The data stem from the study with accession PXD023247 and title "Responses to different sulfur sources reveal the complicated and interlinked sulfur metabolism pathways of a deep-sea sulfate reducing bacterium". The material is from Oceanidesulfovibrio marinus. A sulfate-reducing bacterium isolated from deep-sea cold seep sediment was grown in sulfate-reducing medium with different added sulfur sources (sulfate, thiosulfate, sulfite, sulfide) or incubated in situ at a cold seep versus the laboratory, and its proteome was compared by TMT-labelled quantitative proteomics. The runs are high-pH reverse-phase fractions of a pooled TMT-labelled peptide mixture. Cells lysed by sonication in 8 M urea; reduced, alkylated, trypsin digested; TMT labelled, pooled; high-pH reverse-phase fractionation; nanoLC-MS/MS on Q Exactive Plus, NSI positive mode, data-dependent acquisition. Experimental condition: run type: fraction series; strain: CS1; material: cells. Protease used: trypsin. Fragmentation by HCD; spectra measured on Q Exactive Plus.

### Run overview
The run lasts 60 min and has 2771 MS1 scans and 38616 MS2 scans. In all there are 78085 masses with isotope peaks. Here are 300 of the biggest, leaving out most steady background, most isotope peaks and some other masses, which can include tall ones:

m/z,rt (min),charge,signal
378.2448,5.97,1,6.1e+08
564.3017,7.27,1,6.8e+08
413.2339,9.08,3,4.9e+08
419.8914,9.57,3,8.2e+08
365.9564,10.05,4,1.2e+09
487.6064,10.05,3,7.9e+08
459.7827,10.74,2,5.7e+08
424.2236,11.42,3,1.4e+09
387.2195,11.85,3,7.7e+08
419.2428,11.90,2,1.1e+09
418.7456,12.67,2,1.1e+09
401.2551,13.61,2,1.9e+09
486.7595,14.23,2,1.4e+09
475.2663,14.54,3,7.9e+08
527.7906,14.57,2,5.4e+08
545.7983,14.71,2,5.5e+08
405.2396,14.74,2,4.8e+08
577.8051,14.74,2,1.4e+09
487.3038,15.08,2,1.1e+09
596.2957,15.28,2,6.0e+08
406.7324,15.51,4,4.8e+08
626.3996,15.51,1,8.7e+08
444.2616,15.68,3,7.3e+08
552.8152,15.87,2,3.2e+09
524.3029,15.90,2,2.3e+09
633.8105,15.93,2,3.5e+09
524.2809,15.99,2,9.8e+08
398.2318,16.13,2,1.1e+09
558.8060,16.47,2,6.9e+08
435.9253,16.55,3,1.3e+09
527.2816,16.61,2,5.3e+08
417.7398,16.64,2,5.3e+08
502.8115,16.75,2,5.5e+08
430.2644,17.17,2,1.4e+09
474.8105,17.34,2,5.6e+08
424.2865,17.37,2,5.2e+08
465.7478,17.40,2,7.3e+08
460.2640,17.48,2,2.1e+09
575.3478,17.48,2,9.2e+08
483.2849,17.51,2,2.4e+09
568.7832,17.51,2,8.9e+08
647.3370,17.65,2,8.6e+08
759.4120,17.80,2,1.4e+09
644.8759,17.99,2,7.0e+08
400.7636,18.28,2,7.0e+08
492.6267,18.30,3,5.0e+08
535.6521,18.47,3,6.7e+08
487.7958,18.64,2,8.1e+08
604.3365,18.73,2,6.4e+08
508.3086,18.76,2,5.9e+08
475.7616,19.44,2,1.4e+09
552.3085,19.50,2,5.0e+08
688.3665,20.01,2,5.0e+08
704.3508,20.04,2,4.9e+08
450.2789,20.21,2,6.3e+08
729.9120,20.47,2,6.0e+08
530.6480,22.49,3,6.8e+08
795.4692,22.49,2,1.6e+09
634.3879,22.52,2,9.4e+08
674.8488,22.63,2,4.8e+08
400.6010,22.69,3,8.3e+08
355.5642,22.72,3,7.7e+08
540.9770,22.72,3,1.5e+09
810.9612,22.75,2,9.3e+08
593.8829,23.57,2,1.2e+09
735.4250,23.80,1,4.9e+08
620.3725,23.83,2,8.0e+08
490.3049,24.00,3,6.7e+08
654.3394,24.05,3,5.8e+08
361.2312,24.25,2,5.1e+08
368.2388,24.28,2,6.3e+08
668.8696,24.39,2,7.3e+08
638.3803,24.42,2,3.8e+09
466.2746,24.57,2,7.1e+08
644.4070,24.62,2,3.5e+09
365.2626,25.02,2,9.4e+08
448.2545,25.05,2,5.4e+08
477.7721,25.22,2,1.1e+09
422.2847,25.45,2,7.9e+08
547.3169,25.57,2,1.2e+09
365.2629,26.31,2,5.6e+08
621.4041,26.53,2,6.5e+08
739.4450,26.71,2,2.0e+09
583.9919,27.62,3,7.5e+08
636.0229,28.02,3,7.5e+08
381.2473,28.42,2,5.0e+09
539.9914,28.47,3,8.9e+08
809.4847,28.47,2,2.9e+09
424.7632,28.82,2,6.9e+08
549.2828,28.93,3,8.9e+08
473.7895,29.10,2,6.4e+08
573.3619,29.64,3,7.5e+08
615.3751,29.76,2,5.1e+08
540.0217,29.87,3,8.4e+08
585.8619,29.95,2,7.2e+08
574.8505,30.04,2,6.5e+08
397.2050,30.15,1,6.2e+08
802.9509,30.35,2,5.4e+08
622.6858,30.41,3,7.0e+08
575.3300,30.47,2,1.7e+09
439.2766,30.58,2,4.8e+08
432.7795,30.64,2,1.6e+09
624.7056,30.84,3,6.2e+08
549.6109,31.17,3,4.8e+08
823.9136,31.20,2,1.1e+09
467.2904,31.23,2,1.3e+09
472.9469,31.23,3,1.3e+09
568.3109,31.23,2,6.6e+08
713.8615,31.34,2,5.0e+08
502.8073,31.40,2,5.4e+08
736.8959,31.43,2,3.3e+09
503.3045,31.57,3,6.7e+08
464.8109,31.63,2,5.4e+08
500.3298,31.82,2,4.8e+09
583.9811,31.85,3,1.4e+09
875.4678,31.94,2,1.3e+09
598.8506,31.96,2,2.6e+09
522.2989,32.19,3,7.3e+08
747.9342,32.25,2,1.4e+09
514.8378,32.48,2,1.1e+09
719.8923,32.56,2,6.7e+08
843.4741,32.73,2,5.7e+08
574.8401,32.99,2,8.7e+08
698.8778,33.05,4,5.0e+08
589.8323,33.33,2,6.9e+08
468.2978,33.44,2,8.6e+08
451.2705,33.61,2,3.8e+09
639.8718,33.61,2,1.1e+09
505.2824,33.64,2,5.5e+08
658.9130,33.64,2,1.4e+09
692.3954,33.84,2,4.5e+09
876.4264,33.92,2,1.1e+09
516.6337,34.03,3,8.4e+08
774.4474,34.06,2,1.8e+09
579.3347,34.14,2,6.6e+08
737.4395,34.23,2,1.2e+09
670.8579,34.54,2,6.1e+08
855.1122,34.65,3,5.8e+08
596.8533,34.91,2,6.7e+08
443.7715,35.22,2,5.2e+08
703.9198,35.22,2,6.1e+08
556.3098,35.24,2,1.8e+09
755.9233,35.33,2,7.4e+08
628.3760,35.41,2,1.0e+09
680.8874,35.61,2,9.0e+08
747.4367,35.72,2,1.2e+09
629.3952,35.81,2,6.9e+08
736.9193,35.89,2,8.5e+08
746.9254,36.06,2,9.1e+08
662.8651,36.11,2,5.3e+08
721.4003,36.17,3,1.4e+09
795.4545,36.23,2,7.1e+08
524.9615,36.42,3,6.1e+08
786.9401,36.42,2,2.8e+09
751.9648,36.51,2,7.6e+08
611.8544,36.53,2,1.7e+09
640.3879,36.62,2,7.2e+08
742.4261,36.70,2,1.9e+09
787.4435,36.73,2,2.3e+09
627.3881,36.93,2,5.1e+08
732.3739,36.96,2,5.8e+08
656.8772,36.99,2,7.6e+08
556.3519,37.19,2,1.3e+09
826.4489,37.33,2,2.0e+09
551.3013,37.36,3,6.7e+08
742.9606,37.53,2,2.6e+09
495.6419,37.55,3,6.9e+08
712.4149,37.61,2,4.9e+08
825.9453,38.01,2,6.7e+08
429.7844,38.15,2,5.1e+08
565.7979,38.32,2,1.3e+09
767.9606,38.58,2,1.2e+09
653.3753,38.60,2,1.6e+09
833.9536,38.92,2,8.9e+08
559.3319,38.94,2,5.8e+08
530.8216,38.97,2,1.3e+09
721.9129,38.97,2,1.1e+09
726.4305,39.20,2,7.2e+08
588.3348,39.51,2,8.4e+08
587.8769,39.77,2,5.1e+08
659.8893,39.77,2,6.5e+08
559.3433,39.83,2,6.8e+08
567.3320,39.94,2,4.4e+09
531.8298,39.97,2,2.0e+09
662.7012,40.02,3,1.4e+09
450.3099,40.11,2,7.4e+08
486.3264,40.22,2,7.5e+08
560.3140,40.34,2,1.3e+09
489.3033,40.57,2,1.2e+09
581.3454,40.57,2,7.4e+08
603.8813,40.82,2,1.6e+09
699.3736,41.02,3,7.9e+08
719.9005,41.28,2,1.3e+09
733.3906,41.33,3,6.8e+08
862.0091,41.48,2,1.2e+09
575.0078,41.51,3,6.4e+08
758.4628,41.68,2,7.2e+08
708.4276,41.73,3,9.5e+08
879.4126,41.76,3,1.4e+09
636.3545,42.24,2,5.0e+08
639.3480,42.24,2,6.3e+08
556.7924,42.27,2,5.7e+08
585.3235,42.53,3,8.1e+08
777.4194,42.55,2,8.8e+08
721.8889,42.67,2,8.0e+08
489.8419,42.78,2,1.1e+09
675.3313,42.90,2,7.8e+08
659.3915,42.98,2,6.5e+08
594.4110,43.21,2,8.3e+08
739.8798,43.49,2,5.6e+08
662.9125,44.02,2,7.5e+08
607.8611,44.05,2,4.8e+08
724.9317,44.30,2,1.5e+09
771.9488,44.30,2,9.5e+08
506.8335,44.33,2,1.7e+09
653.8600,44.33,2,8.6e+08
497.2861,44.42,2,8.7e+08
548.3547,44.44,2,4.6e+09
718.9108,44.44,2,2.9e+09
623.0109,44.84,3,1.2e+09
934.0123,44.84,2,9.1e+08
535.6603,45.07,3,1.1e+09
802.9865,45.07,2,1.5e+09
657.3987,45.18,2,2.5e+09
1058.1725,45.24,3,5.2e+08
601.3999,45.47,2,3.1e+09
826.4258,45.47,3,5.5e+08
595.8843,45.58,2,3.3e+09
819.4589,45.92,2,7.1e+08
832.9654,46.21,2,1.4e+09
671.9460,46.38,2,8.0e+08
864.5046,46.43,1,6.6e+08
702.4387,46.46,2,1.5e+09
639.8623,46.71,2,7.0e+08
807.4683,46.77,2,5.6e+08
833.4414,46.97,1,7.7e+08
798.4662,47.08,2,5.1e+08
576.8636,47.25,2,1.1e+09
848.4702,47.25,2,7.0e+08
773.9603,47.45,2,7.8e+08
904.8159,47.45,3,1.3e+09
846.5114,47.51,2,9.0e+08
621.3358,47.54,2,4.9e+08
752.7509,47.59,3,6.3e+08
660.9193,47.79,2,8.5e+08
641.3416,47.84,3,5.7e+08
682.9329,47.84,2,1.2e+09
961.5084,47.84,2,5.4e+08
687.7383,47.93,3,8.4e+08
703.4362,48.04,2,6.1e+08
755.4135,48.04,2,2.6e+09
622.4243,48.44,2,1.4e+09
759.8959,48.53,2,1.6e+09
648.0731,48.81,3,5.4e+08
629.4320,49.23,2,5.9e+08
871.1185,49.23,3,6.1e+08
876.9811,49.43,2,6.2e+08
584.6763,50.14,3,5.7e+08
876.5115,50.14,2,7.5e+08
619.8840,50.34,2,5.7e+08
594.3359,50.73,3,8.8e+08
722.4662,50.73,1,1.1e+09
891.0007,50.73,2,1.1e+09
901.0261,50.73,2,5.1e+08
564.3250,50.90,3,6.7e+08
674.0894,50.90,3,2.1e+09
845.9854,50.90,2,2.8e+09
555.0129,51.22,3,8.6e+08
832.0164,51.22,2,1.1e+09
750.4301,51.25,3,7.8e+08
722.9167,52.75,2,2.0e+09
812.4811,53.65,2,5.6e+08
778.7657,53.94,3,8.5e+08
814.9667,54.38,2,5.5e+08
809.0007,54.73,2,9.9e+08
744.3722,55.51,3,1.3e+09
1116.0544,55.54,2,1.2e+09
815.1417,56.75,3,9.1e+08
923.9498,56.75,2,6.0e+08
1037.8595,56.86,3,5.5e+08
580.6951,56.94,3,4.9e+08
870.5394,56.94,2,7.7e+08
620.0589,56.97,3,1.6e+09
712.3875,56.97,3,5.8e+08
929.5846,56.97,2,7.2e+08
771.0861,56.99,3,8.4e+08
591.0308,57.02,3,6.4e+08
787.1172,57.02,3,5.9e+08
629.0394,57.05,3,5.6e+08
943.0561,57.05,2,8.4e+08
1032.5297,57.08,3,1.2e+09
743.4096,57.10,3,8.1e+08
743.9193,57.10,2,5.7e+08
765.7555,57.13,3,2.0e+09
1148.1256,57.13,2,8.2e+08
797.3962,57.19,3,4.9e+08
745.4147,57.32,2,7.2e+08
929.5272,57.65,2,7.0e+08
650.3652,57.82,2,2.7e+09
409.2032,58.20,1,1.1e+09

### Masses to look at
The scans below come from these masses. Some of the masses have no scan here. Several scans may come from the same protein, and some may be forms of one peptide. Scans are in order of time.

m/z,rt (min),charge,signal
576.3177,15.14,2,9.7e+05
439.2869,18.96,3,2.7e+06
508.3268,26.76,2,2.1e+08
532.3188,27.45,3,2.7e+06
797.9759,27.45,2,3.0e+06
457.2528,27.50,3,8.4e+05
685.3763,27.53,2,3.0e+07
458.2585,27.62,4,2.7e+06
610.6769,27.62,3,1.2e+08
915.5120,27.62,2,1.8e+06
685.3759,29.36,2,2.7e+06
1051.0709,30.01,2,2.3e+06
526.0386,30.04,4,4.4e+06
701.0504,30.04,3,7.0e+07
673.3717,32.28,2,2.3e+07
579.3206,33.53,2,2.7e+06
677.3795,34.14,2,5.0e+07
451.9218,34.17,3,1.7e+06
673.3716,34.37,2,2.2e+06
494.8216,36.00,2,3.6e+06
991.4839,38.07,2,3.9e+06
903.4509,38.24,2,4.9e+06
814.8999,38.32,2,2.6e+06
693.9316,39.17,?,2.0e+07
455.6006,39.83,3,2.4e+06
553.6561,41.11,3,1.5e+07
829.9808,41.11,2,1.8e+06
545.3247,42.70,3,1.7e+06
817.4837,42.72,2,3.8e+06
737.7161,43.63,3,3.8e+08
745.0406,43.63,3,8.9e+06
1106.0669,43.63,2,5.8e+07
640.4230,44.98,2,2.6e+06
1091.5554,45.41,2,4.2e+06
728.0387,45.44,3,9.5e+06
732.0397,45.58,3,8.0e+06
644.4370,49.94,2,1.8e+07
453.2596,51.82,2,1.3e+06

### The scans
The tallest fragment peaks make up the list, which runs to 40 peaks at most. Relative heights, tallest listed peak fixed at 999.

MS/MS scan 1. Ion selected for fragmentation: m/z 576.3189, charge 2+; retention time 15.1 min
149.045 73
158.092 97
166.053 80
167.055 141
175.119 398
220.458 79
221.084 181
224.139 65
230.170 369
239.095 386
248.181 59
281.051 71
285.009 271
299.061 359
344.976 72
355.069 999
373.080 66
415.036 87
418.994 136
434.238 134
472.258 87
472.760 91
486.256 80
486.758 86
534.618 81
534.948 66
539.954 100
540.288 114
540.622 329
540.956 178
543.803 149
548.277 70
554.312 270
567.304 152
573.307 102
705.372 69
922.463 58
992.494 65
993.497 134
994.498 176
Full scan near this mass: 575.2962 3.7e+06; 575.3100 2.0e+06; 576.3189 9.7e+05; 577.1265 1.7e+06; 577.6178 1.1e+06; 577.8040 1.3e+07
Rank 1: (+229.16)-PVYESTAR
Estimated confidence: 60%
Next best: something unlisted - 40%
From: Polysaccharide chain length determinant protein, PEP-CTERM locus subfamily (E8L03_01685, A0ABX6NAU2), if the peptide is right
Peak identities:
ion	m/z
y1	175.119
whole tag	230.170
p-18(2+)	567.304
y4	434.238
y1-17	158.092

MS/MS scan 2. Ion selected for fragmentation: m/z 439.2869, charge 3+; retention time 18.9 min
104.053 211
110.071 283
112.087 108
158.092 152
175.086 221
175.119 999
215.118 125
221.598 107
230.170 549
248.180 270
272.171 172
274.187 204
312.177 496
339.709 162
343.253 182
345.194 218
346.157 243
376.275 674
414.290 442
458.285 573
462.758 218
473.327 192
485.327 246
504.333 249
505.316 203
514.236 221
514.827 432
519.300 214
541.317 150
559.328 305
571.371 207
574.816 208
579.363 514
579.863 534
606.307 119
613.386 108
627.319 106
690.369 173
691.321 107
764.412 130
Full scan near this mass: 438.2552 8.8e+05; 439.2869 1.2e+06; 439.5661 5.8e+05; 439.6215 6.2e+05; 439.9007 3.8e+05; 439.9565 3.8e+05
Rank 1: (+229.16)-AK(+229.16)QELIR
Estimated confidence: 35%
Next best: (+229.16)-LAAIIRSSVR at M+1 - 10%; something unlisted - 55%
More than one sequence is compatible with the scan.
From: RNA polymerase sigma factor SigA (sigA, A0A6P1ZME2), if the peptide is right
Peak identities (best match):
ion	m/z
y1	175.119
b4(2+)	458.285
whole tag	230.170
b5(2+)	514.827
b6(2+)	571.371
y1-17	158.092
R-17 immonium	112.087

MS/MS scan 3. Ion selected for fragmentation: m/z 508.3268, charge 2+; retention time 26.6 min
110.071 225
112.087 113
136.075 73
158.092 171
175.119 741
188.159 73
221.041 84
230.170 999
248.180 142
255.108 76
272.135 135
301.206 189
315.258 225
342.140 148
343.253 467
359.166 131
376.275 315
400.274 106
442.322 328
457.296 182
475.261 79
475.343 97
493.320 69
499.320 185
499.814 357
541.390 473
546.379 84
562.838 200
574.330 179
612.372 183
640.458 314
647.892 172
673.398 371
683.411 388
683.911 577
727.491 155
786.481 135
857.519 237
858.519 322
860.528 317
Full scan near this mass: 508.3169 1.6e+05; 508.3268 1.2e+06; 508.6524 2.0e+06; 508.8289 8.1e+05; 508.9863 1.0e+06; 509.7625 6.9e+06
Rank 1: (+229.16)-LVVVSNR
Estimated confidence: 99%
Next best: n/a
From: Glucosylglycerol-phosphate synthase (DQK91_06825, A0A6P1ZLR7)
Peak identities:
ion	m/z
whole tag	230.170
y1	175.119
b3	541.390
b1	343.253
y6	673.398
p-17(2+)	499.814
b2	442.322
b4	640.458
a1	315.258
p-18(2+)	499.320
y5	574.330
y1-17	158.092
b5	727.491
y2-17	272.135
y3-17	359.166
R-17 immonium	112.087
y4	475.261

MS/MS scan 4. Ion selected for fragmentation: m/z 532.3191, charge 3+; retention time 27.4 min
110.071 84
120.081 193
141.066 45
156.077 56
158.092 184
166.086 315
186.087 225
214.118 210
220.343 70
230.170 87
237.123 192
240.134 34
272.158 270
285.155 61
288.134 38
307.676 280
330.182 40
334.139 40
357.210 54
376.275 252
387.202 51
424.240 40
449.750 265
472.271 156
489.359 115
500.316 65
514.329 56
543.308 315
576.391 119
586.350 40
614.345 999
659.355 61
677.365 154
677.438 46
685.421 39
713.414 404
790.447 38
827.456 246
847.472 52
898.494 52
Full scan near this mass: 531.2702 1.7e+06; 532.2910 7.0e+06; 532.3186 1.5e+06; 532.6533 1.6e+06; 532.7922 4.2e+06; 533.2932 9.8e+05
Rank 1: (+229.16)-SASTTIGATSIK(+229.16)
Estimated confidence: 90%
Next best: n/a
From: histidine kinase (E8L03_08455, A0ABX6NEC5)
Peak identities:
ion	m/z
y1	376.275
b5	677.365
y3	576.391
y2	489.359
whole tag	230.170
b5-18	659.355
b7	847.472
y4	677.438
b6	790.447

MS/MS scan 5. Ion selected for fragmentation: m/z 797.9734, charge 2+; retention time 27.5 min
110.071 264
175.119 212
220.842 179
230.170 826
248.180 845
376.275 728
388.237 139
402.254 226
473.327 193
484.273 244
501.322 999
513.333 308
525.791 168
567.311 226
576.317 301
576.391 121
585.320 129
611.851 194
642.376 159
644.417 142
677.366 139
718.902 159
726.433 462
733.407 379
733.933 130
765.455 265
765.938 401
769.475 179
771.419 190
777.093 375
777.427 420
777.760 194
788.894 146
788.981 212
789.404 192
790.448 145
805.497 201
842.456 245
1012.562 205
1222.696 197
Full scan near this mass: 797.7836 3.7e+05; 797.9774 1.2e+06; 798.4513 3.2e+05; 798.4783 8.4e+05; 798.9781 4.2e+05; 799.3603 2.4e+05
The same neutral mass as scan 4, in a different charge state and at about the same time. The peaks in common include scan 4's b5, b6, y1 and y3.
Rank 1: (+229.16)-SASTTIGATSIK(+229.16)
Estimated confidence: 99%
Next best: n/a
From: histidine kinase (E8L03_08455, A0ABX6NEC5)
Peak identities:
ion	m/z
whole tag	230.170
y1	376.275
b4	576.317
y6	805.497
b6	790.448
b2	388.237
b5	677.366
y3	576.391

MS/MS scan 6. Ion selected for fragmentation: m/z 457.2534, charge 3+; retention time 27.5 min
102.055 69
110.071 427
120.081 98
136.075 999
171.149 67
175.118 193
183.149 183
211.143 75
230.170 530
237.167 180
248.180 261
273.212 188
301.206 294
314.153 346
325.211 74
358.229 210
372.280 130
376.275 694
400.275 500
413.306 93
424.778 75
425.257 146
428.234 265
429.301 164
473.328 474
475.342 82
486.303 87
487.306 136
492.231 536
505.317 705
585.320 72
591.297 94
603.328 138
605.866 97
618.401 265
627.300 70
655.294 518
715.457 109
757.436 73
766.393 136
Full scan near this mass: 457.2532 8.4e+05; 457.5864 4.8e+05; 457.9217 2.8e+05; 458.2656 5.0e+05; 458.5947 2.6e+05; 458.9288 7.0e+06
Rank 1: (+229.16)-M(+15.99)DYPLEK(+229.16)
Estimated confidence: 99%
Next best: n/a
From: RNA polymerase sigma factor SigA (sigA, A0A6P1ZME2)
Peak identities:
ion	m/z
Y immonium	136.075
y2	505.317
y1	376.275
b2	492.231
whole tag	230.170
b3	655.294
b2-64	428.234
y3	618.401
y4(2+)	358.229
int(PL-28)	183.149
y2-18	487.306
y4	715.457
b3-64	591.297
int(PL)	211.143
a3	627.300
E immonium	102.055

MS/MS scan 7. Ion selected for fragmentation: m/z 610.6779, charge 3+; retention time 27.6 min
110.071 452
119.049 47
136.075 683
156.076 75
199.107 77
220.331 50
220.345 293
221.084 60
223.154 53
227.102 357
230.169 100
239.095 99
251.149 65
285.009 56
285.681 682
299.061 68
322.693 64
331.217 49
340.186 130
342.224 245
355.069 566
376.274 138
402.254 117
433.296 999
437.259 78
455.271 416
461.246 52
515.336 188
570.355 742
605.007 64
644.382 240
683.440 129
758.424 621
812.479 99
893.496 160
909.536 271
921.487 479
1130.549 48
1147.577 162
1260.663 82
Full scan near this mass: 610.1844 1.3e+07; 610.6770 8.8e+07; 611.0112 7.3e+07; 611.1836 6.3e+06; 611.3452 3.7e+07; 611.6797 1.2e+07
Rank 1: (+229.16)-TAIENYPELHGK(+229.16)
Estimated confidence: 99%
Next best: n/a
From: Glucosylglycerol-phosphate synthase (DQK91_06825, A0A6P1ZLR7)
Peak identities:
ion	m/z
y2	433.296
y3	570.355
Y immonium	136.075
y3(2+)	285.681
b5	758.424
b6	921.487
H immonium	110.071
y6(2+)	455.271
int(PE)	227.102
y6	909.536
y4(2+)	342.224
b4	644.382
b3	515.336
b8	1147.577
a6	893.496
y1	376.274
int(PEL)	340.186
y4	683.440
b2	402.254
whole tag	230.169
y5	812.479
b9	1260.663
int(PE-28)	199.107
int(LH)	251.149
int(LH-28)	223.154
b1	331.217
b8-17	1130.549

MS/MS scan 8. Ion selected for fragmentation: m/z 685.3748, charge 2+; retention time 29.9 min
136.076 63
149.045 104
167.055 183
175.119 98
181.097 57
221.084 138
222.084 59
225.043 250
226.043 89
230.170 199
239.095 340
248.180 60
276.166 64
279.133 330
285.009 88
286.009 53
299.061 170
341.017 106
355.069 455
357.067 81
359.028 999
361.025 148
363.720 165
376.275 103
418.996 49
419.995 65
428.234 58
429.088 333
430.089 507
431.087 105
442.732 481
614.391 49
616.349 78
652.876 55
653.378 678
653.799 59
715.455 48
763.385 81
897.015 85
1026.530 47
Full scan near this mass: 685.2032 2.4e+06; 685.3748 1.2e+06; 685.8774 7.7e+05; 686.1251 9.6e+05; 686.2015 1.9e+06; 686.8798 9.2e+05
Rank 1: (+229.16)-M(+15.99)DYPLEK(+229.16)
Estimated confidence: 90%
Next best: n/a
From: RNA polymerase sigma factor SigA (sigA, A0A6P1ZME2)
Peak identities:
ion	m/z
p-64(2+)	653.378
whole tag	230.170
y1	376.275
Y immonium	136.076
b2-64	428.234
y4	715.455

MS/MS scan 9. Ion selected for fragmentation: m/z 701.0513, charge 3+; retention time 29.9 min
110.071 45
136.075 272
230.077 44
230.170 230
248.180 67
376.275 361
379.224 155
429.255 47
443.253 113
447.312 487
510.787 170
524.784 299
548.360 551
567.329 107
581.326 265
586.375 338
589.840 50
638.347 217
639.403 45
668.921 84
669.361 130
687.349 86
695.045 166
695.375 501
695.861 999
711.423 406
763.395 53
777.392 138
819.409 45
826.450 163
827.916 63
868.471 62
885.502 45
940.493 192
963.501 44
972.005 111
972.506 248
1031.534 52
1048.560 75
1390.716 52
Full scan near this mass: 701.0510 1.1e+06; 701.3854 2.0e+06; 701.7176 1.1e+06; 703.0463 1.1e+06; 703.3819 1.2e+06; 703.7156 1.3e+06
Rank 1: (+229.16)-LREEQYLNDYTAK(+229.16)
Estimated confidence: 99%
Next best: n/a
From: Polysaccharide chain length determinant protein, PEP-CTERM locus subfamily (E8L03_01685, A0ABX6NAU2)
Peak identities:
ion	m/z
b9(2+)	695.861
y3	548.360
p-17(3+)	695.375
y2	447.312
y4	711.423
y1	376.275
b6(2+)	524.784
Y immonium	136.075
b7(2+)	581.326
whole tag	230.170
b8(2+)	638.347
y6	940.493
p-18(3+)	695.045
y5	826.450
b4(2+)	379.224
b10(2+)	777.392
b5(2+)	443.253
b9-17(2+)	687.349
b6	1048.560
b11(2+)	827.916
b5-17	868.471
b6-17	1031.534
b9	1390.716
b11-17(2+)	819.409
b5	885.502
int(ND)	230.077

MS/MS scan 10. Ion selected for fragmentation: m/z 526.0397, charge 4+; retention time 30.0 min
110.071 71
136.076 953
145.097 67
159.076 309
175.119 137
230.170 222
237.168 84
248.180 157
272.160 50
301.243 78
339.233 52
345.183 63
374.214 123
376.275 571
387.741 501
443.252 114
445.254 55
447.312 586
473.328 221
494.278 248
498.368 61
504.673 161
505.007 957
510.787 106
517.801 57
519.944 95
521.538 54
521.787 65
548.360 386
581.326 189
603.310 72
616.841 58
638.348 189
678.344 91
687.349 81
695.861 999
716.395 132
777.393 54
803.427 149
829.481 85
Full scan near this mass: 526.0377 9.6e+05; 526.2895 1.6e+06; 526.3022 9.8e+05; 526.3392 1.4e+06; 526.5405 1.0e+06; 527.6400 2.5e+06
Same neutral mass as scan 9, in a different charge state and at about the same time. Shared peaks include that scan's b5(2+), b7(2+), b8(2+), b9(2+), b10(2+), y1, y2 and y3.
Rank 1: (+229.16)-LREEQYLNDYTAK(+229.16)
Estimated confidence: 99%
Next best: n/a
From: Polysaccharide chain length determinant protein, PEP-CTERM locus subfamily (E8L03_01685, A0ABX6NAU2)
Peak identities:
ion	m/z
b9(2+)	695.861
Y immonium	136.076
y2	447.312
y1	376.275
y3	548.360
whole tag	230.170
b8(2+)	638.348
b7(2+)	581.326
b5(2+)	443.252
b9-17(2+)	687.349
p-17(4+)	521.787
p-18(4+)	521.538
b10(2+)	777.393

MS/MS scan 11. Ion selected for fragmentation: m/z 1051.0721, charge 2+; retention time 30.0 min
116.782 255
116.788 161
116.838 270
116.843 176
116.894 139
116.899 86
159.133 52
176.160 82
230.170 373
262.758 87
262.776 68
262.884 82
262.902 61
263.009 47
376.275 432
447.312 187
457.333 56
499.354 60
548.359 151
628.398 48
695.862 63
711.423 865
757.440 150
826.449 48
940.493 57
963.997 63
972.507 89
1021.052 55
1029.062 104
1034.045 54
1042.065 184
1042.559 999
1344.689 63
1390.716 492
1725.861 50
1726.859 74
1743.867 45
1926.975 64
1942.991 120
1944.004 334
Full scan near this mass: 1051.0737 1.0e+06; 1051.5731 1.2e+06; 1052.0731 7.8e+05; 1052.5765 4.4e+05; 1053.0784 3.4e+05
The same neutral mass as scan 10, at another charge and at about the same time. The peaks in common include scan 10's b9(2+), y1, y2 and y3.
Rank 1: (+229.16)-LREEQYLNDYTAK(+229.16)
Estimated confidence: 99%
Next best: n/a
From: Polysaccharide chain length determinant protein, PEP-CTERM locus subfamily (E8L03_01685, A0ABX6NAU2)
Peak identities:
ion	m/z
p-17(2+)	1042.559
y4	711.423
b9	1390.716
y1	376.275
whole tag	230.170
y2	447.312
p-18(2+)	1042.065
y3	548.359
b4	757.440
b12 isotope	1726.859
y9	1344.689
b9(2+)	695.862
b2	499.354
y6	940.493
b12	1725.861
y5	826.449
b3	628.398

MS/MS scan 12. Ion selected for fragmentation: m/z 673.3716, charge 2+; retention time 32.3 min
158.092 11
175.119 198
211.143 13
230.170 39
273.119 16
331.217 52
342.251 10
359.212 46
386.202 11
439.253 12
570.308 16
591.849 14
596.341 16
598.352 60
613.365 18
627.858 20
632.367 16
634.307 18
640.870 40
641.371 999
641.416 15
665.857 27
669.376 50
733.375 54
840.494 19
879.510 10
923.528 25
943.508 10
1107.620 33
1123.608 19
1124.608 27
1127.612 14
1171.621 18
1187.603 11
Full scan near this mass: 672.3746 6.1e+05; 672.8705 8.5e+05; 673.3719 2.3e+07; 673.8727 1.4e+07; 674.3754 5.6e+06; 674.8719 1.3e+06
Rank 1: (+229.16)-EM(+15.99)GAVPLLDR
Estimated confidence: 99%
Next best: n/a
From: RNA polymerase sigma factor SigA (sigA, A0A6P1ZME2)
Peak identities:
ion	m/z
p-64(2+)	641.371
y1	175.119
b5	733.375
a1	331.217
b5-64	669.376
b1	359.212
whole tag	230.170
b9-64	1107.620
y9-64	923.528
y8	840.494
b4	634.307
b9	1171.621
y5	613.365
y5-17	596.341
b4-64	570.308
y2-17	273.119
int(PLLD)	439.253
y3-17	386.202
y1-17	158.092
b7-64	879.510
b7	943.508

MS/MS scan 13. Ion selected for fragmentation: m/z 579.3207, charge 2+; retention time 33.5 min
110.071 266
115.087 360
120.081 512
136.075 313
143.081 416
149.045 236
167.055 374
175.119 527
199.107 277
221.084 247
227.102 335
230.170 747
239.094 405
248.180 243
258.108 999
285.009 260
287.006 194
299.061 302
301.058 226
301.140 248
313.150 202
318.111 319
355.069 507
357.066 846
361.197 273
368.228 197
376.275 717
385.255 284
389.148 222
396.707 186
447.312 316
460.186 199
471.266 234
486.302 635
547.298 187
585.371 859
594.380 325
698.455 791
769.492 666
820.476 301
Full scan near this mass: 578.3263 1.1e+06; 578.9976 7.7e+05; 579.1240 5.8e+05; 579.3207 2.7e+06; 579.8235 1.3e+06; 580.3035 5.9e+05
Rank 1: AADMALVTPLR
Estimated confidence: 99%
Next best: n/a
From: Glucosylglycerol-phosphate synthase (DQK91_06825, A0A6P1ZLR7)
Peak identities:
ion	m/z
b3	258.108
y5	585.371
y6	698.455
y7	769.492
y4	486.302
y1	175.119
b2	143.081
a2	115.087
int(ADM)	318.111
y3	385.255
b4	389.148
b5	460.186
y3-17	368.228

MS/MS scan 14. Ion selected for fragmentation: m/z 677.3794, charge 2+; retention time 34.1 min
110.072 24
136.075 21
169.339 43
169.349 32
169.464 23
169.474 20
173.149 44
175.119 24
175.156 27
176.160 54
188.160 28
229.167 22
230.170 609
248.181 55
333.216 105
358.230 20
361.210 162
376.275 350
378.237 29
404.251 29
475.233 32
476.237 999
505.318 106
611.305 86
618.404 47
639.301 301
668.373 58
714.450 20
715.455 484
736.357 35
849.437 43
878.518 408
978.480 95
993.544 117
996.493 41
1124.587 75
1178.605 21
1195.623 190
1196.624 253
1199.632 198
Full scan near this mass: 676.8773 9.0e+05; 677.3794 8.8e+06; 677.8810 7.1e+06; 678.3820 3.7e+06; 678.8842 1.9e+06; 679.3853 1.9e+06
Relative to scan 6, the neutral mass is about 15.99 Da lighter. Shared peaks include scan 6's y1, y2, y3, y4 and y4(2+). Moved by the same mass: scan 6's b2 to 476.237, b3 to 639.301.
Rank 1: (+229.16)-MDYPLEK(+229.16)
Estimated confidence: 99%
Next best: n/a
From: RNA polymerase sigma factor SigA (sigA, A0A6P1ZME2)
Peak identities:
ion	m/z
b2	476.237
whole tag	230.170
y4	715.455
y5	878.518
y1	376.275
b3	639.301
b1	361.210
y6	993.544
y2	505.318
a1	333.216
b6	978.480
a3	611.305
p-18(2+)	668.373
y3	618.404
b5	849.437
b4	736.357
Y immonium	136.075
y4(2+)	358.230

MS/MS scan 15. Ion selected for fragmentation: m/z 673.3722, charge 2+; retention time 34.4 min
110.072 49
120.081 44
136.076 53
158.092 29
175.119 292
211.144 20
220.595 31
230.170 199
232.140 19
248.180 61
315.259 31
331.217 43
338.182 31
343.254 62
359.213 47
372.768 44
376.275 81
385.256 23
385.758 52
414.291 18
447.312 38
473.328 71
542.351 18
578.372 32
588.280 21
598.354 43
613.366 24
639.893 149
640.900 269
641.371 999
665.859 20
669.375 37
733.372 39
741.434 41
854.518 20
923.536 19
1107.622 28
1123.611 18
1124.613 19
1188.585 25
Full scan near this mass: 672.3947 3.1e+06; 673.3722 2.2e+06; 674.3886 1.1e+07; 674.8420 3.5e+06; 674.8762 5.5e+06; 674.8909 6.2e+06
Same precursor as scan 12, but 2 min later. Recurring here: that scan's b1, b5, y1 and y5.
Rank 1: (+229.16)-EM(+15.99)GAVPLLDR
Estimated confidence: 90%
Next best: n/a
From: RNA polymerase sigma factor SigA (sigA, A0A6P1ZME2)
Peak identities:
ion	m/z
p-64(2+)	641.371
y1	175.119
whole tag	230.170
b1	359.213
a1	331.217
b5	733.372
b5-64	669.375
y1-17	158.092
b9-64	1107.622
y5	613.366
y9-64	923.536

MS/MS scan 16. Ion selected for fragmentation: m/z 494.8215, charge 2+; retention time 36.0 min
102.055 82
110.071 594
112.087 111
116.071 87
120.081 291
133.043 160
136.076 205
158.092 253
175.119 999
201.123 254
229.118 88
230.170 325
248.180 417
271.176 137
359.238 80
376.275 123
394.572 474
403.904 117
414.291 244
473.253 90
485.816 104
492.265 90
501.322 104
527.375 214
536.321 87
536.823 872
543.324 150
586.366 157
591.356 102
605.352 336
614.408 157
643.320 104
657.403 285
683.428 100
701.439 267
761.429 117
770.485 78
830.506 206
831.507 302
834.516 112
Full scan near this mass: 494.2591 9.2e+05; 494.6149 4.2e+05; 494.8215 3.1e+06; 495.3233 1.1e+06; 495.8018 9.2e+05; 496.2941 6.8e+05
Rank 1: (+229.16)-GLTLSLR
Estimated confidence: 95%
Next best: n/a
From: histidine kinase (E8L03_08455, A0ABX6NEC5)
Peak identities:
ion	m/z
y1	175.119
whole tag	230.170
b5	701.439
y1-17	158.092
b4	614.408
y2-17	271.176
R-17 immonium	112.087
p-18(2+)	485.816
b3	501.322
b5-18	683.428

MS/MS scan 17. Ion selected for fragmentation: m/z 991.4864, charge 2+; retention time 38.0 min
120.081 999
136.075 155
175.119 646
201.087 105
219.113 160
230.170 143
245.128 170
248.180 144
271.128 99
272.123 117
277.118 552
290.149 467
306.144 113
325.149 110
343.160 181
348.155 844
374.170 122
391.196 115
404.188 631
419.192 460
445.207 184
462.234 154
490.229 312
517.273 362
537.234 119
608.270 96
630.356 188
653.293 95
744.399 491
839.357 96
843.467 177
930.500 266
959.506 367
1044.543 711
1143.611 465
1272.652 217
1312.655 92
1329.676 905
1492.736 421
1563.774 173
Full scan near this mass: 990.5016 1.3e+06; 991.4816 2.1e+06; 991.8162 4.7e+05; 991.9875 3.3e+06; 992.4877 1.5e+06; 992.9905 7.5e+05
Rank 1: AAFEAYGEVNSVNLINDR
Estimated confidence: 99%
Next best: n/a
From: RNA-binding protein (DQK91_13565, A0A6P1ZFQ6)
Peak identities:
ion	m/z
F immonium	120.081
y12	1329.676
int(AFE)	348.155
y9	1044.543
y1	175.119
y3	404.188
int(FE)	277.118
y6	744.399
b3	290.149
y10	1143.611
b4	419.192
y13	1492.736
y4	517.273
b5	490.229
y8	930.500
y11	1272.652
y5	630.356
int(EVN)	343.160
y7	843.467
y14	1563.774
int(AF)	219.113
Y immonium	136.075
a5	462.234
a4	391.196
int(EVN-18)	325.149
int(EA)	201.087
b8	839.357
b6	653.293
y12-17	1312.655

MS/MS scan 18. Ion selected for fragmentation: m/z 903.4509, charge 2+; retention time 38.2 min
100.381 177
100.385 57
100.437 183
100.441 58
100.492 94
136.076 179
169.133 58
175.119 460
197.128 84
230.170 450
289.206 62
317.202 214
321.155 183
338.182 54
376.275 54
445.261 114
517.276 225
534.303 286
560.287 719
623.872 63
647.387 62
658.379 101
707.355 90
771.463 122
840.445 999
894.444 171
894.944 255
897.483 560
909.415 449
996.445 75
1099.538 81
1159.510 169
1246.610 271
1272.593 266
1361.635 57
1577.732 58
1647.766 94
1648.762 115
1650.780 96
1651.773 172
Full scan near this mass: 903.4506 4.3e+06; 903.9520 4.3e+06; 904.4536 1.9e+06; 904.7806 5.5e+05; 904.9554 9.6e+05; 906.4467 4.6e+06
Rank 1: (+229.16)-SQDFSDSYLPVYR
Estimated confidence: 99%
Next best: n/a
From: M23 family metallopeptidase (DQK91_15755, A0A6P1ZEL9)
Peak identities:
ion	m/z
b3	560.287
y7	897.483
y1	175.119
whole tag	230.170
b6	909.415
y4	534.303
y10	1246.610
b9	1272.593
p-18(2+) isotope	894.944
y4-17	517.276
b1	317.202
y2-17	321.155
Y immonium	136.076
p-18(2+)	894.444
b8	1159.510
b2	445.261
b4	707.355
int(PV)	197.128
y9	1099.538
b7	996.445
a1	289.206
y5	647.387
int(PV-28)	169.133
y11	1361.635
y2	338.182

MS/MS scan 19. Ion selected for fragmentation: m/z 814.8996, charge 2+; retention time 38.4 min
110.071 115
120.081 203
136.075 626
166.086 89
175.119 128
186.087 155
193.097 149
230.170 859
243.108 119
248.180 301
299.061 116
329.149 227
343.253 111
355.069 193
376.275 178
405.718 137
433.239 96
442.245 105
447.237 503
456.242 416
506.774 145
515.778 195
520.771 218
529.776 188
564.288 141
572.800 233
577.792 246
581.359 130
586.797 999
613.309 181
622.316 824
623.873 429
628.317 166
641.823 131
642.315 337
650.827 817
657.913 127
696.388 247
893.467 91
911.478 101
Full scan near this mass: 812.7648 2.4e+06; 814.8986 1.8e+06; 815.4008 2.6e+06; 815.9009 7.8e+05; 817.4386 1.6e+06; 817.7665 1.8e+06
Rank 1: (+229.16)-ITHDGGTFNAGYF
Estimated confidence: 99%
Next best: n/a
From: Glucosylglycerol-phosphate synthase (DQK91_06825, A0A6P1ZLR7)
Peak identities:
ion	m/z
b9(2+)	586.797
whole tag	230.170
b10(2+)	622.316
b11(2+)	650.827
Y immonium	136.075
b7-18(2+)	447.237
b7(2+)	456.242
b11-17(2+)	642.315
b4	696.388
b9-18(2+)	577.792
y2	329.149
b8-18(2+)	520.771
F immonium	120.081
b8(2+)	529.776
b10-18(2+)	613.309
int(NA)	186.087
b6(2+)	405.718
b11-18(2+)	641.823
b3	581.359
int(NAG)	243.108
H immonium	110.071
b1	343.253
b7	911.478
b7-18	893.467
y1	166.086

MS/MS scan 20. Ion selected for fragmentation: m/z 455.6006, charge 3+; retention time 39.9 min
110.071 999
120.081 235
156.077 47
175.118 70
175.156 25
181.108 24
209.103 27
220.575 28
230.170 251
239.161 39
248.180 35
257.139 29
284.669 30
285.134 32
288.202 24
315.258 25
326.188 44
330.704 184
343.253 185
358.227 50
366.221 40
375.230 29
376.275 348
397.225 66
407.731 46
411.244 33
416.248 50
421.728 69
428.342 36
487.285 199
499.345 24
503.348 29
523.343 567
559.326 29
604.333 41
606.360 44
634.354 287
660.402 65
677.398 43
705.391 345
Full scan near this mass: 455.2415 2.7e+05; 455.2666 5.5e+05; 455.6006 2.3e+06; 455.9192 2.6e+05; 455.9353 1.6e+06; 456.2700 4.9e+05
Rank 1: (+229.16)-WAFAHFK(+229.16)
Estimated confidence: 99%
Next best: n/a
From: STAS/SEC14 domain-containing protein (DQK91_19910, A0A6P1ZAW5)
Peak identities:
ion	m/z
H immonium	110.071
y2	523.343
y1	376.275
b4	705.391
b3	634.354
whole tag	230.170
F immonium	120.081
b2	487.285
y3(2+)	330.704
b5(2+)	421.728
y3	660.402
b1	416.248
a3	606.360
a4	677.398
y4(2+)	366.221
int(HF)	285.134
int(HF-28)	257.139
int(AH)	209.103
int(AH-28)	181.108

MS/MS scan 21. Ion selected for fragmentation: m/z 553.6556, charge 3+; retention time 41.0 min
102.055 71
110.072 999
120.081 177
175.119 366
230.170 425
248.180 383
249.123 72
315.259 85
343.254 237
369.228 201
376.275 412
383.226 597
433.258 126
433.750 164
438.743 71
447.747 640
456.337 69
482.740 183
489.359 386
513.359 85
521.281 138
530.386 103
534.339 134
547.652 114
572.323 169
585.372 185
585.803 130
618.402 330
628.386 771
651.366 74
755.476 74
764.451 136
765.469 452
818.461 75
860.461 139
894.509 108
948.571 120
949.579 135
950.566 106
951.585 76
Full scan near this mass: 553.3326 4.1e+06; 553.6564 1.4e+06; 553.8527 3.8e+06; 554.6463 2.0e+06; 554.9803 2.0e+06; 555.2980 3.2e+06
Rank 1: (+229.16)-LGLDHEFELK(+229.16)
Estimated confidence: 99%
Next best: n/a
From: Putative nickel insertion protein (larC, A0ABX6NDQ7)
Peak identities:
ion	m/z
H immonium	110.072
b4	628.386
b6(2+)	447.747
b5(2+)	383.226
y4	765.469
whole tag	230.170
y1	376.275
y2	489.359
y3	618.402
b1	343.254
F immonium	120.081
b7(2+)	521.281
b8(2+)	585.803
p-18(3+)	547.652
y5	894.509
b3	513.359
a1	315.259
E immonium	102.055
b6-18(2+)	438.743

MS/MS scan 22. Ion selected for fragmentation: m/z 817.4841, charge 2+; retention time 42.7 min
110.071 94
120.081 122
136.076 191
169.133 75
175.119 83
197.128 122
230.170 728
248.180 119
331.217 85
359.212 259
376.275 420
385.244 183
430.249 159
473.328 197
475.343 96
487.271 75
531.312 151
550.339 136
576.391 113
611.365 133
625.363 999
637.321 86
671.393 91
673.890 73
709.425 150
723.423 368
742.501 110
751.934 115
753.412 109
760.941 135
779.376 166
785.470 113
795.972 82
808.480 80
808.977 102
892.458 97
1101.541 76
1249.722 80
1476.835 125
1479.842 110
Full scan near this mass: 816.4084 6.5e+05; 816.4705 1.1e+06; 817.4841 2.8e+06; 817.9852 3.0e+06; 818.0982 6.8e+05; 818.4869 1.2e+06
Rank 1: (+229.16)-EAGYELK(+229.16)PVGL
Estimated confidence: 99%
Next best: n/a
From: Glucosylglycerol-phosphate synthase (DQK91_06825, A0A6P1ZLR7)
Peak identities:
ion	m/z
b7(2+)	625.363
whole tag	230.170
b9(2+)	723.423
b1	359.212
Y immonium	136.076
y4	385.244
b5	779.376
b2	430.249
int(PV)	197.128
b10(2+)	751.934
y5	742.501
p-18(2+) isotope	808.977
b6	892.458
a1	331.217
p-18(2+)	808.480
b7	1249.722
b3	487.271
int(PV-28)	169.133
b8(2+)	673.890

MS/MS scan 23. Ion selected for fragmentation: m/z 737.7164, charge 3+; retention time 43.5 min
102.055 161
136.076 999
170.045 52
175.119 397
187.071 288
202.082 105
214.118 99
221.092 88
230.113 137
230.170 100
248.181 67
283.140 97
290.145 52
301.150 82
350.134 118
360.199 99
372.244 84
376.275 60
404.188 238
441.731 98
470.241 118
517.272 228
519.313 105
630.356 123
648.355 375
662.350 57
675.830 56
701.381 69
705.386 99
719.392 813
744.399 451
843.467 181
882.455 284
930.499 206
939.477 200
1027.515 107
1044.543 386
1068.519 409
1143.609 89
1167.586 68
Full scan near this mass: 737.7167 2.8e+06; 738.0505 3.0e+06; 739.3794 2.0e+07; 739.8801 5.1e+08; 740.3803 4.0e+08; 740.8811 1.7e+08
Against scan 17, this peptide measures about 229.17 Da heavier. Recurring here: scan 17's y3, y4, y5, y6, y7, y8, y9 and y10. Moved by the same mass: that scan's b3 to 519.313, b4 to 648.355, b5 to 719.392, b6 to 882.455, b8 to 1068.519.
Rank 1: (+229.16)-AAFEAYGEVNSVNLINDR
Estimated confidence: 99%
Next best: n/a
From: RNA-binding protein (DQK91_13565, A0A6P1ZFQ6)
Peak identities:
ion	m/z
Y immonium	136.076
b5	719.392
y6	744.399
b8	1068.519
y1	175.119
y9	1044.543
b4	648.355
int(GE)	187.071
b6	882.455
y3	404.188
y4	517.272
y8	930.499
b7	939.477
y7	843.467
E immonium	102.055
y5	630.356
int(YGE)	350.134
y9-17	1027.515
b3	519.313
int(NS)	202.082
whole tag	230.170
int(VN)	214.118
int(VNS-18)	283.140
y10	1143.609
int(YG)	221.092
b2	372.244
int(VNS)	301.150
b5-18	701.381
b9	1167.586
y2	290.145

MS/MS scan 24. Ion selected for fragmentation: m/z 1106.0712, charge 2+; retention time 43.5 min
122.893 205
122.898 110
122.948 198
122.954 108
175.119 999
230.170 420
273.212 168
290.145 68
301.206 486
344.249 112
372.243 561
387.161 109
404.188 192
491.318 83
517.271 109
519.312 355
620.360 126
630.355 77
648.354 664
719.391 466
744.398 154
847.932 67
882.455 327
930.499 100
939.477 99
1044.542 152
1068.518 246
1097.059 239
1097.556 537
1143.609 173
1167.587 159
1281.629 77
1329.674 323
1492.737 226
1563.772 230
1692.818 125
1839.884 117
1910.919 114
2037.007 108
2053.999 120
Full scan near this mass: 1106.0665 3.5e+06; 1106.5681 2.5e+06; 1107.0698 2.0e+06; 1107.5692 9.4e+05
The same neutral mass as scan 23, at another charge and at about the same time. Shared peaks include that scan's y2, y3, y4, y5, y6, y8, y9 and y10.
Rank 1: (+229.16)-AAFEAYGEVNSVNLINDR
Estimated confidence: 99%
Next best: n/a
From: RNA-binding protein (DQK91_13565, A0A6P1ZFQ6)
Peak identities:
ion	m/z
y1	175.119
b4	648.354
b2	372.243
p-17(2+)	1097.556
b1	301.206
b5	719.391
whole tag	230.170
b3	519.312
b6	882.455
y12	1329.674
b8	1068.518
p-18(2+)	1097.059
y14	1563.772
y13	1492.737
y3	404.188
y10	1143.609
a1	273.212
b9	1167.587
y6	744.398
y9	1044.542
a4	620.360
y15	1692.818
y16	1839.884
y17	1910.919
a2	344.249
y3-17	387.161
y4	517.271
b17	2037.007
y8	930.499
b7	939.477
a3	491.318
y5	630.355
b10	1281.629
y2	290.145

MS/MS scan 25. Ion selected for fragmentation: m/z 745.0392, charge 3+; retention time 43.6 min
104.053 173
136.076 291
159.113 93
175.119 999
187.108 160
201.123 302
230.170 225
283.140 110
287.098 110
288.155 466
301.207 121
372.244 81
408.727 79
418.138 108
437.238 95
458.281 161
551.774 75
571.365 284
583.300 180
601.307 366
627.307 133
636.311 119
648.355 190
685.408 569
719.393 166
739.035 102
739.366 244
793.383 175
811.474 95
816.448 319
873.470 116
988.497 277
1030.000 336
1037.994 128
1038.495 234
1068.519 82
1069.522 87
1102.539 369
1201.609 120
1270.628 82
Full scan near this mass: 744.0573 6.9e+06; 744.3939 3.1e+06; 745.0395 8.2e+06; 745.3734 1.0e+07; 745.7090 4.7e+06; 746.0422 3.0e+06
Rank 1: none found

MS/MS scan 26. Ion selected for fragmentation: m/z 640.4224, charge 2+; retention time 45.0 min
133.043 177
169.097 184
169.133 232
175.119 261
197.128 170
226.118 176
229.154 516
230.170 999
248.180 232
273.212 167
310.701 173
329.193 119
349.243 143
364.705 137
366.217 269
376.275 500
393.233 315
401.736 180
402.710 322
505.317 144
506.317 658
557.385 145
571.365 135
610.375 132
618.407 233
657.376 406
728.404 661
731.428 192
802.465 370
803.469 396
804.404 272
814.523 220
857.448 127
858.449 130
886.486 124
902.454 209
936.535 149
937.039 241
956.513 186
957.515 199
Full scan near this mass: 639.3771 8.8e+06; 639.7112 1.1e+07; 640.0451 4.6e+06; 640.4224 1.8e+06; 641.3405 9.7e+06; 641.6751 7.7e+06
Rank 1: (+229.16)-TLLLAYK(+229.16)
Estimated confidence: 90%
Next best: n/a
From: ABC transporter permease (DQK91_15770, A0A6P1ZDB7)
Peak identities:
ion	m/z
whole tag	230.170
y1	376.275
b3	557.385
y3	610.375

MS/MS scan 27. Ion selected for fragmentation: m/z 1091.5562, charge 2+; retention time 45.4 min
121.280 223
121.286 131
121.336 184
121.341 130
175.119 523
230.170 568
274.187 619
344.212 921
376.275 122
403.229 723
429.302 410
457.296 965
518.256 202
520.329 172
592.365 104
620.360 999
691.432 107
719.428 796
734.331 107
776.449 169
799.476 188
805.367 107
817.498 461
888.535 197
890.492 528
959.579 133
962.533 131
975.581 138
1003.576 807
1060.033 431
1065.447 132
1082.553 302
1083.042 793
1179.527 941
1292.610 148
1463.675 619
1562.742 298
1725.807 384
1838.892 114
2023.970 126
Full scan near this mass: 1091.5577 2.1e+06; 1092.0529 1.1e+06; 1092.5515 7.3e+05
Rank 1: (+229.16)-NIYVGNLPW(+3.99)SASEDEVR
Estimated confidence: 85%
Next best: something unlisted - 15%
From: RNA-binding protein (DQK91_13565, A0A6P1ZFQ6)
Peak identities:
ion	m/z
b3	620.360
b2	457.296
y10	1179.527
b1	344.212
b7	1003.576
b4	719.428
p-17(2+)	1083.042
y3	403.229
y2	274.187
y13	1463.675
whole tag	230.170
b6	890.492
y1	175.119
a2	429.302
y15	1725.807
p-18(2+)	1082.553
y14	1562.742
y4	518.256
b5	776.449
y11	1292.610
a7	975.581
y9-17	1065.447
y16	1838.892
y7	805.367
a4	691.432
y6	734.331
a3	592.365

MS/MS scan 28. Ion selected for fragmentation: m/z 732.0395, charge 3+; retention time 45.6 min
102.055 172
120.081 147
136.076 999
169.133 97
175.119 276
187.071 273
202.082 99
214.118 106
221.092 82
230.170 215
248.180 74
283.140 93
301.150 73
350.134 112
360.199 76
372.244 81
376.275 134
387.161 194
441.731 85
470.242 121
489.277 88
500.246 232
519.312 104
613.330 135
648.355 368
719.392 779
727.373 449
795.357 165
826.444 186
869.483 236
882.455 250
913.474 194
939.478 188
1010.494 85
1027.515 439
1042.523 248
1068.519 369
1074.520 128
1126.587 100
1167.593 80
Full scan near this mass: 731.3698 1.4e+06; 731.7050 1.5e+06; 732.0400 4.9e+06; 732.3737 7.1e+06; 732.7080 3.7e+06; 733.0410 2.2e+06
Against scan 23, this peptide measures about 17.03 Da lighter. Shared peaks include scan 23's b3, b4, b5, b6, b7, b8, b9 and y1. Shifted by that mass: scan 23's y3 to 387.161, y4 to 500.246, y5 to 613.330, y6 to 727.373, y7 to 826.444.
Rank 1: (+229.16)-AAFEAYGEVNSVNLIN(-17.03)DR
Estimated confidence: 70%
Next best: something unlisted - 30%
From: RNA-binding protein (DQK91_13565, A0A6P1ZFQ6), if the peptide is right
Peak identities:
ion	m/z
Y immonium	136.076
b5	719.392
y6	727.373
y9	1027.515
b8	1068.519
b4	648.355
y1	175.119
int(GE)	187.071
b6	882.455
y4	500.246
whole tag	230.170
y8	913.474
y3	387.161
b7	939.478
y7	826.444
E immonium	102.055
F immonium	120.081
y5	613.330
int(YGE)	350.134
int(VN)	214.118
b3	519.312
y10	1126.587
int(NS)	202.082
int(VNS-18)	283.140
y9-17	1010.494
int(YG)	221.092
b2	372.244
b9	1167.593
int(VNS)	301.150

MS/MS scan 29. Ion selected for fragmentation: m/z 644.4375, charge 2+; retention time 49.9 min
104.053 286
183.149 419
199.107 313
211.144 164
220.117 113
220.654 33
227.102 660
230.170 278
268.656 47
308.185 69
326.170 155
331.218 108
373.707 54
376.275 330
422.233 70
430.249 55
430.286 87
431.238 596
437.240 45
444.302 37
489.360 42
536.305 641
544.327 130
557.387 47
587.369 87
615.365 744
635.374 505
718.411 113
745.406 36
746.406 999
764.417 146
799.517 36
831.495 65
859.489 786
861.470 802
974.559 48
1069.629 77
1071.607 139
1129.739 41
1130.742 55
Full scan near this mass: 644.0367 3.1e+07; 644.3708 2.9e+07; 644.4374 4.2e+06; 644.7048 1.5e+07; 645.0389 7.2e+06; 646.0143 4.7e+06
Rank 1: (+229.16)-TILLELK(+229.16)
Estimated confidence: 90%
Next best: n/a
From: Polysaccharide chain length determinant protein, PEP-CTERM locus subfamily (E8L03_01685, A0ABX6NAU2)
Peak identities:
ion	m/z
y1	376.275
whole tag	230.170
b1	331.218
b3	557.387
y2	489.360
b2	444.302
b5	799.517
Probably co-isolated: (+229.16)-TVNAMLPLPEVC(+57.02)K(+229.16), charge 3, m/z 644.04; its peaks: b2 430.286, y2 536.305, b3 544.327, b4 615.365, y3 635.374, b5 746.406, y4 764.417, b6 859.489, y5 861.470, y6 974.559, b8 1069.629, y7 1071.607

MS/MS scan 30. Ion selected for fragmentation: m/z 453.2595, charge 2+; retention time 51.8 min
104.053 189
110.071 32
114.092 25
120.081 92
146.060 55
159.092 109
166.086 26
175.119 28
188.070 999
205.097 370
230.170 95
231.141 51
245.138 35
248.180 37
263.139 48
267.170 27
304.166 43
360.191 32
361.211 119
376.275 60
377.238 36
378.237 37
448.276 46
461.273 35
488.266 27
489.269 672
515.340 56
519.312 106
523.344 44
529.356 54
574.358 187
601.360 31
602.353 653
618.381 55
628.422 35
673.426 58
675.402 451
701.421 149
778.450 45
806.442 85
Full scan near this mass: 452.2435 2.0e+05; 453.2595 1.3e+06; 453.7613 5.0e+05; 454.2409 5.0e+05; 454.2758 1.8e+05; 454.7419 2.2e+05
Rank 1: unknown

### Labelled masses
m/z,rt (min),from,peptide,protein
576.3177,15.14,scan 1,(+229.16)-PVYESTAR (uncertain),"Polysaccharide chain length determinant protein, PEP-CTERM locus subfamily (A0ABX6NAU2), if the peptide is right"
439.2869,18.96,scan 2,(+229.16)-AK(+229.16)QELIR (only a guess),"sigA, if the peptide is right"
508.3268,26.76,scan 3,(+229.16)-LVVVSNR,Glucosylglycerol-phosphate synthase (A0A6P1ZLR7)
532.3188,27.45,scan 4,(+229.16)-SASTTIGATSIK(+229.16),histidine kinase (A0ABX6NEC5)
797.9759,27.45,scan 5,(+229.16)-SASTTIGATSIK(+229.16),histidine kinase (A0ABX6NEC5)
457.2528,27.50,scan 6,(+229.16)-M(+15.99)DYPLEK(+229.16),sigA
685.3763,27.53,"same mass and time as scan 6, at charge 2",(+229.16)-M(+15.99)DYPLEK(+229.16),sigA
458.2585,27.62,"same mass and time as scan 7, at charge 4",(+229.16)-TAIENYPELHGK(+229.16),Glucosylglycerol-phosphate synthase (A0A6P1ZLR7)
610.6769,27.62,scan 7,(+229.16)-TAIENYPELHGK(+229.16),Glucosylglycerol-phosphate synthase (A0A6P1ZLR7)
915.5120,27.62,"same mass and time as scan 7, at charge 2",(+229.16)-TAIENYPELHGK(+229.16),Glucosylglycerol-phosphate synthase (A0A6P1ZLR7)
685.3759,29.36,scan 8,(+229.16)-M(+15.99)DYPLEK(+229.16),sigA
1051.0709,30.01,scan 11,(+229.16)-LREEQYLNDYTAK(+229.16),"Polysaccharide chain length determinant protein, PEP-CTERM locus subfamily (A0ABX6NAU2)"
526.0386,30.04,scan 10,(+229.16)-LREEQYLNDYTAK(+229.16),"Polysaccharide chain length determinant protein, PEP-CTERM locus subfamily (A0ABX6NAU2)"
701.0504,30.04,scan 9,(+229.16)-LREEQYLNDYTAK(+229.16),"Polysaccharide chain length determinant protein, PEP-CTERM locus subfamily (A0ABX6NAU2)"
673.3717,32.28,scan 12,(+229.16)-EM(+15.99)GAVPLLDR,sigA
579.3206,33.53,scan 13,AADMALVTPLR,Glucosylglycerol-phosphate synthase (A0A6P1ZLR7)
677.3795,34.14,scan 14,(+229.16)-MDYPLEK(+229.16),sigA
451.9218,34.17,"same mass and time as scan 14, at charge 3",(+229.16)-MDYPLEK(+229.16),sigA
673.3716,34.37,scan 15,(+229.16)-EM(+15.99)GAVPLLDR,sigA
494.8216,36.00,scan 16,(+229.16)-GLTLSLR,histidine kinase (A0ABX6NEC5)
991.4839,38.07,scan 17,AAFEAYGEVNSVNLINDR,RNA-binding protein (A0A6P1ZFQ6)
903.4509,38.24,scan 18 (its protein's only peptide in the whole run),(+229.16)-SQDFSDSYLPVYR,M23 family metallopeptidase (A0A6P1ZEL9) (rests on one peptide)
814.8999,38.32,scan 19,(+229.16)-ITHDGGTFNAGYF,Glucosylglycerol-phosphate synthase (A0A6P1ZLR7)
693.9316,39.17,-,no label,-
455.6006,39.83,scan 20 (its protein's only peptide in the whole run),(+229.16)-WAFAHFK(+229.16),STAS/SEC14 domain-containing protein (A0A6P1ZAW5) (rests on one peptide)
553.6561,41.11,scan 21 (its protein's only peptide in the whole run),(+229.16)-LGLDHEFELK(+229.16),larC (rests on one peptide)
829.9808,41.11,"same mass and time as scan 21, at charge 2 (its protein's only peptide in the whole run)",(+229.16)-LGLDHEFELK(+229.16),larC (rests on one peptide)
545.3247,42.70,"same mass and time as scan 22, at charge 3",(+229.16)-EAGYELK(+229.16)PVGL,Glucosylglycerol-phosphate synthase (A0A6P1ZLR7)
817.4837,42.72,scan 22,(+229.16)-EAGYELK(+229.16)PVGL,Glucosylglycerol-phosphate synthase (A0A6P1ZLR7)
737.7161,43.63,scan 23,(+229.16)-AAFEAYGEVNSVNLINDR,RNA-binding protein (A0A6P1ZFQ6)
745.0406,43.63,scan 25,no label,-
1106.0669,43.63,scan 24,(+229.16)-AAFEAYGEVNSVNLINDR,RNA-binding protein (A0A6P1ZFQ6)
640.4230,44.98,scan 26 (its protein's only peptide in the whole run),(+229.16)-TLLLAYK(+229.16),ABC transporter permease (A0A6P1ZDB7) (rests on one peptide)
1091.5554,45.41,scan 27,(+229.16)-NIYVGNLPW(+3.99)SASEDEVR,RNA-binding protein (A0A6P1ZFQ6)
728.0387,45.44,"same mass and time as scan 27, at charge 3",(+229.16)-NIYVGNLPW(+3.99)SASEDEVR,RNA-binding protein (A0A6P1ZFQ6)
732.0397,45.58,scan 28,(+229.16)-AAFEAYGEVNSVNLIN(-17.03)DR (uncertain),"RNA-binding protein (A0A6P1ZFQ6), if the peptide is right"
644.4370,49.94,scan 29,(+229.16)-TILLELK(+229.16),"Polysaccharide chain length determinant protein, PEP-CTERM locus subfamily (A0ABX6NAU2)"
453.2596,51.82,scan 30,no label,-

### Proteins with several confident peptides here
- Scans 3, 7, 13, 19 and 22: 5 peptides of Glucosylglycerol-phosphate synthase (DQK91_06825, A0A6P1ZLR7). These scans cover residues 6-12, 71-81, 229-241, 297-308 and 369-379 of its 504 residues.
- Scans 4, 5 and 16: 2 peptides of histidine kinase (E8L03_08455, A0ABX6NEC5). These scans cover residues 586-592 and 944-955 of its 997 residues.
- Scans 6, 8, 12, 14 and 15: 2 peptides of RNA polymerase sigma factor SigA (sigA, A0A6P1ZME2). These scans cover residues 107-116 and 463-469 of its 589 residues. Scan 2 may belong here too.
- Scans 9, 10, 11 and 29: 2 peptides of Polysaccharide chain length determinant protein, PEP-CTERM locus subfamily (E8L03_01685, A0ABX6NAU2). These scans cover residues 232-238 and 293-305 of its 494 residues. Scan 1 may belong here too.
- Scans 17, 23, 24 and 27: 2 peptides of RNA-binding protein (DQK91_13565, A0A6P1ZFQ6). These scans cover residues 4-38 of its 87 residues. Scan 28 may belong here too.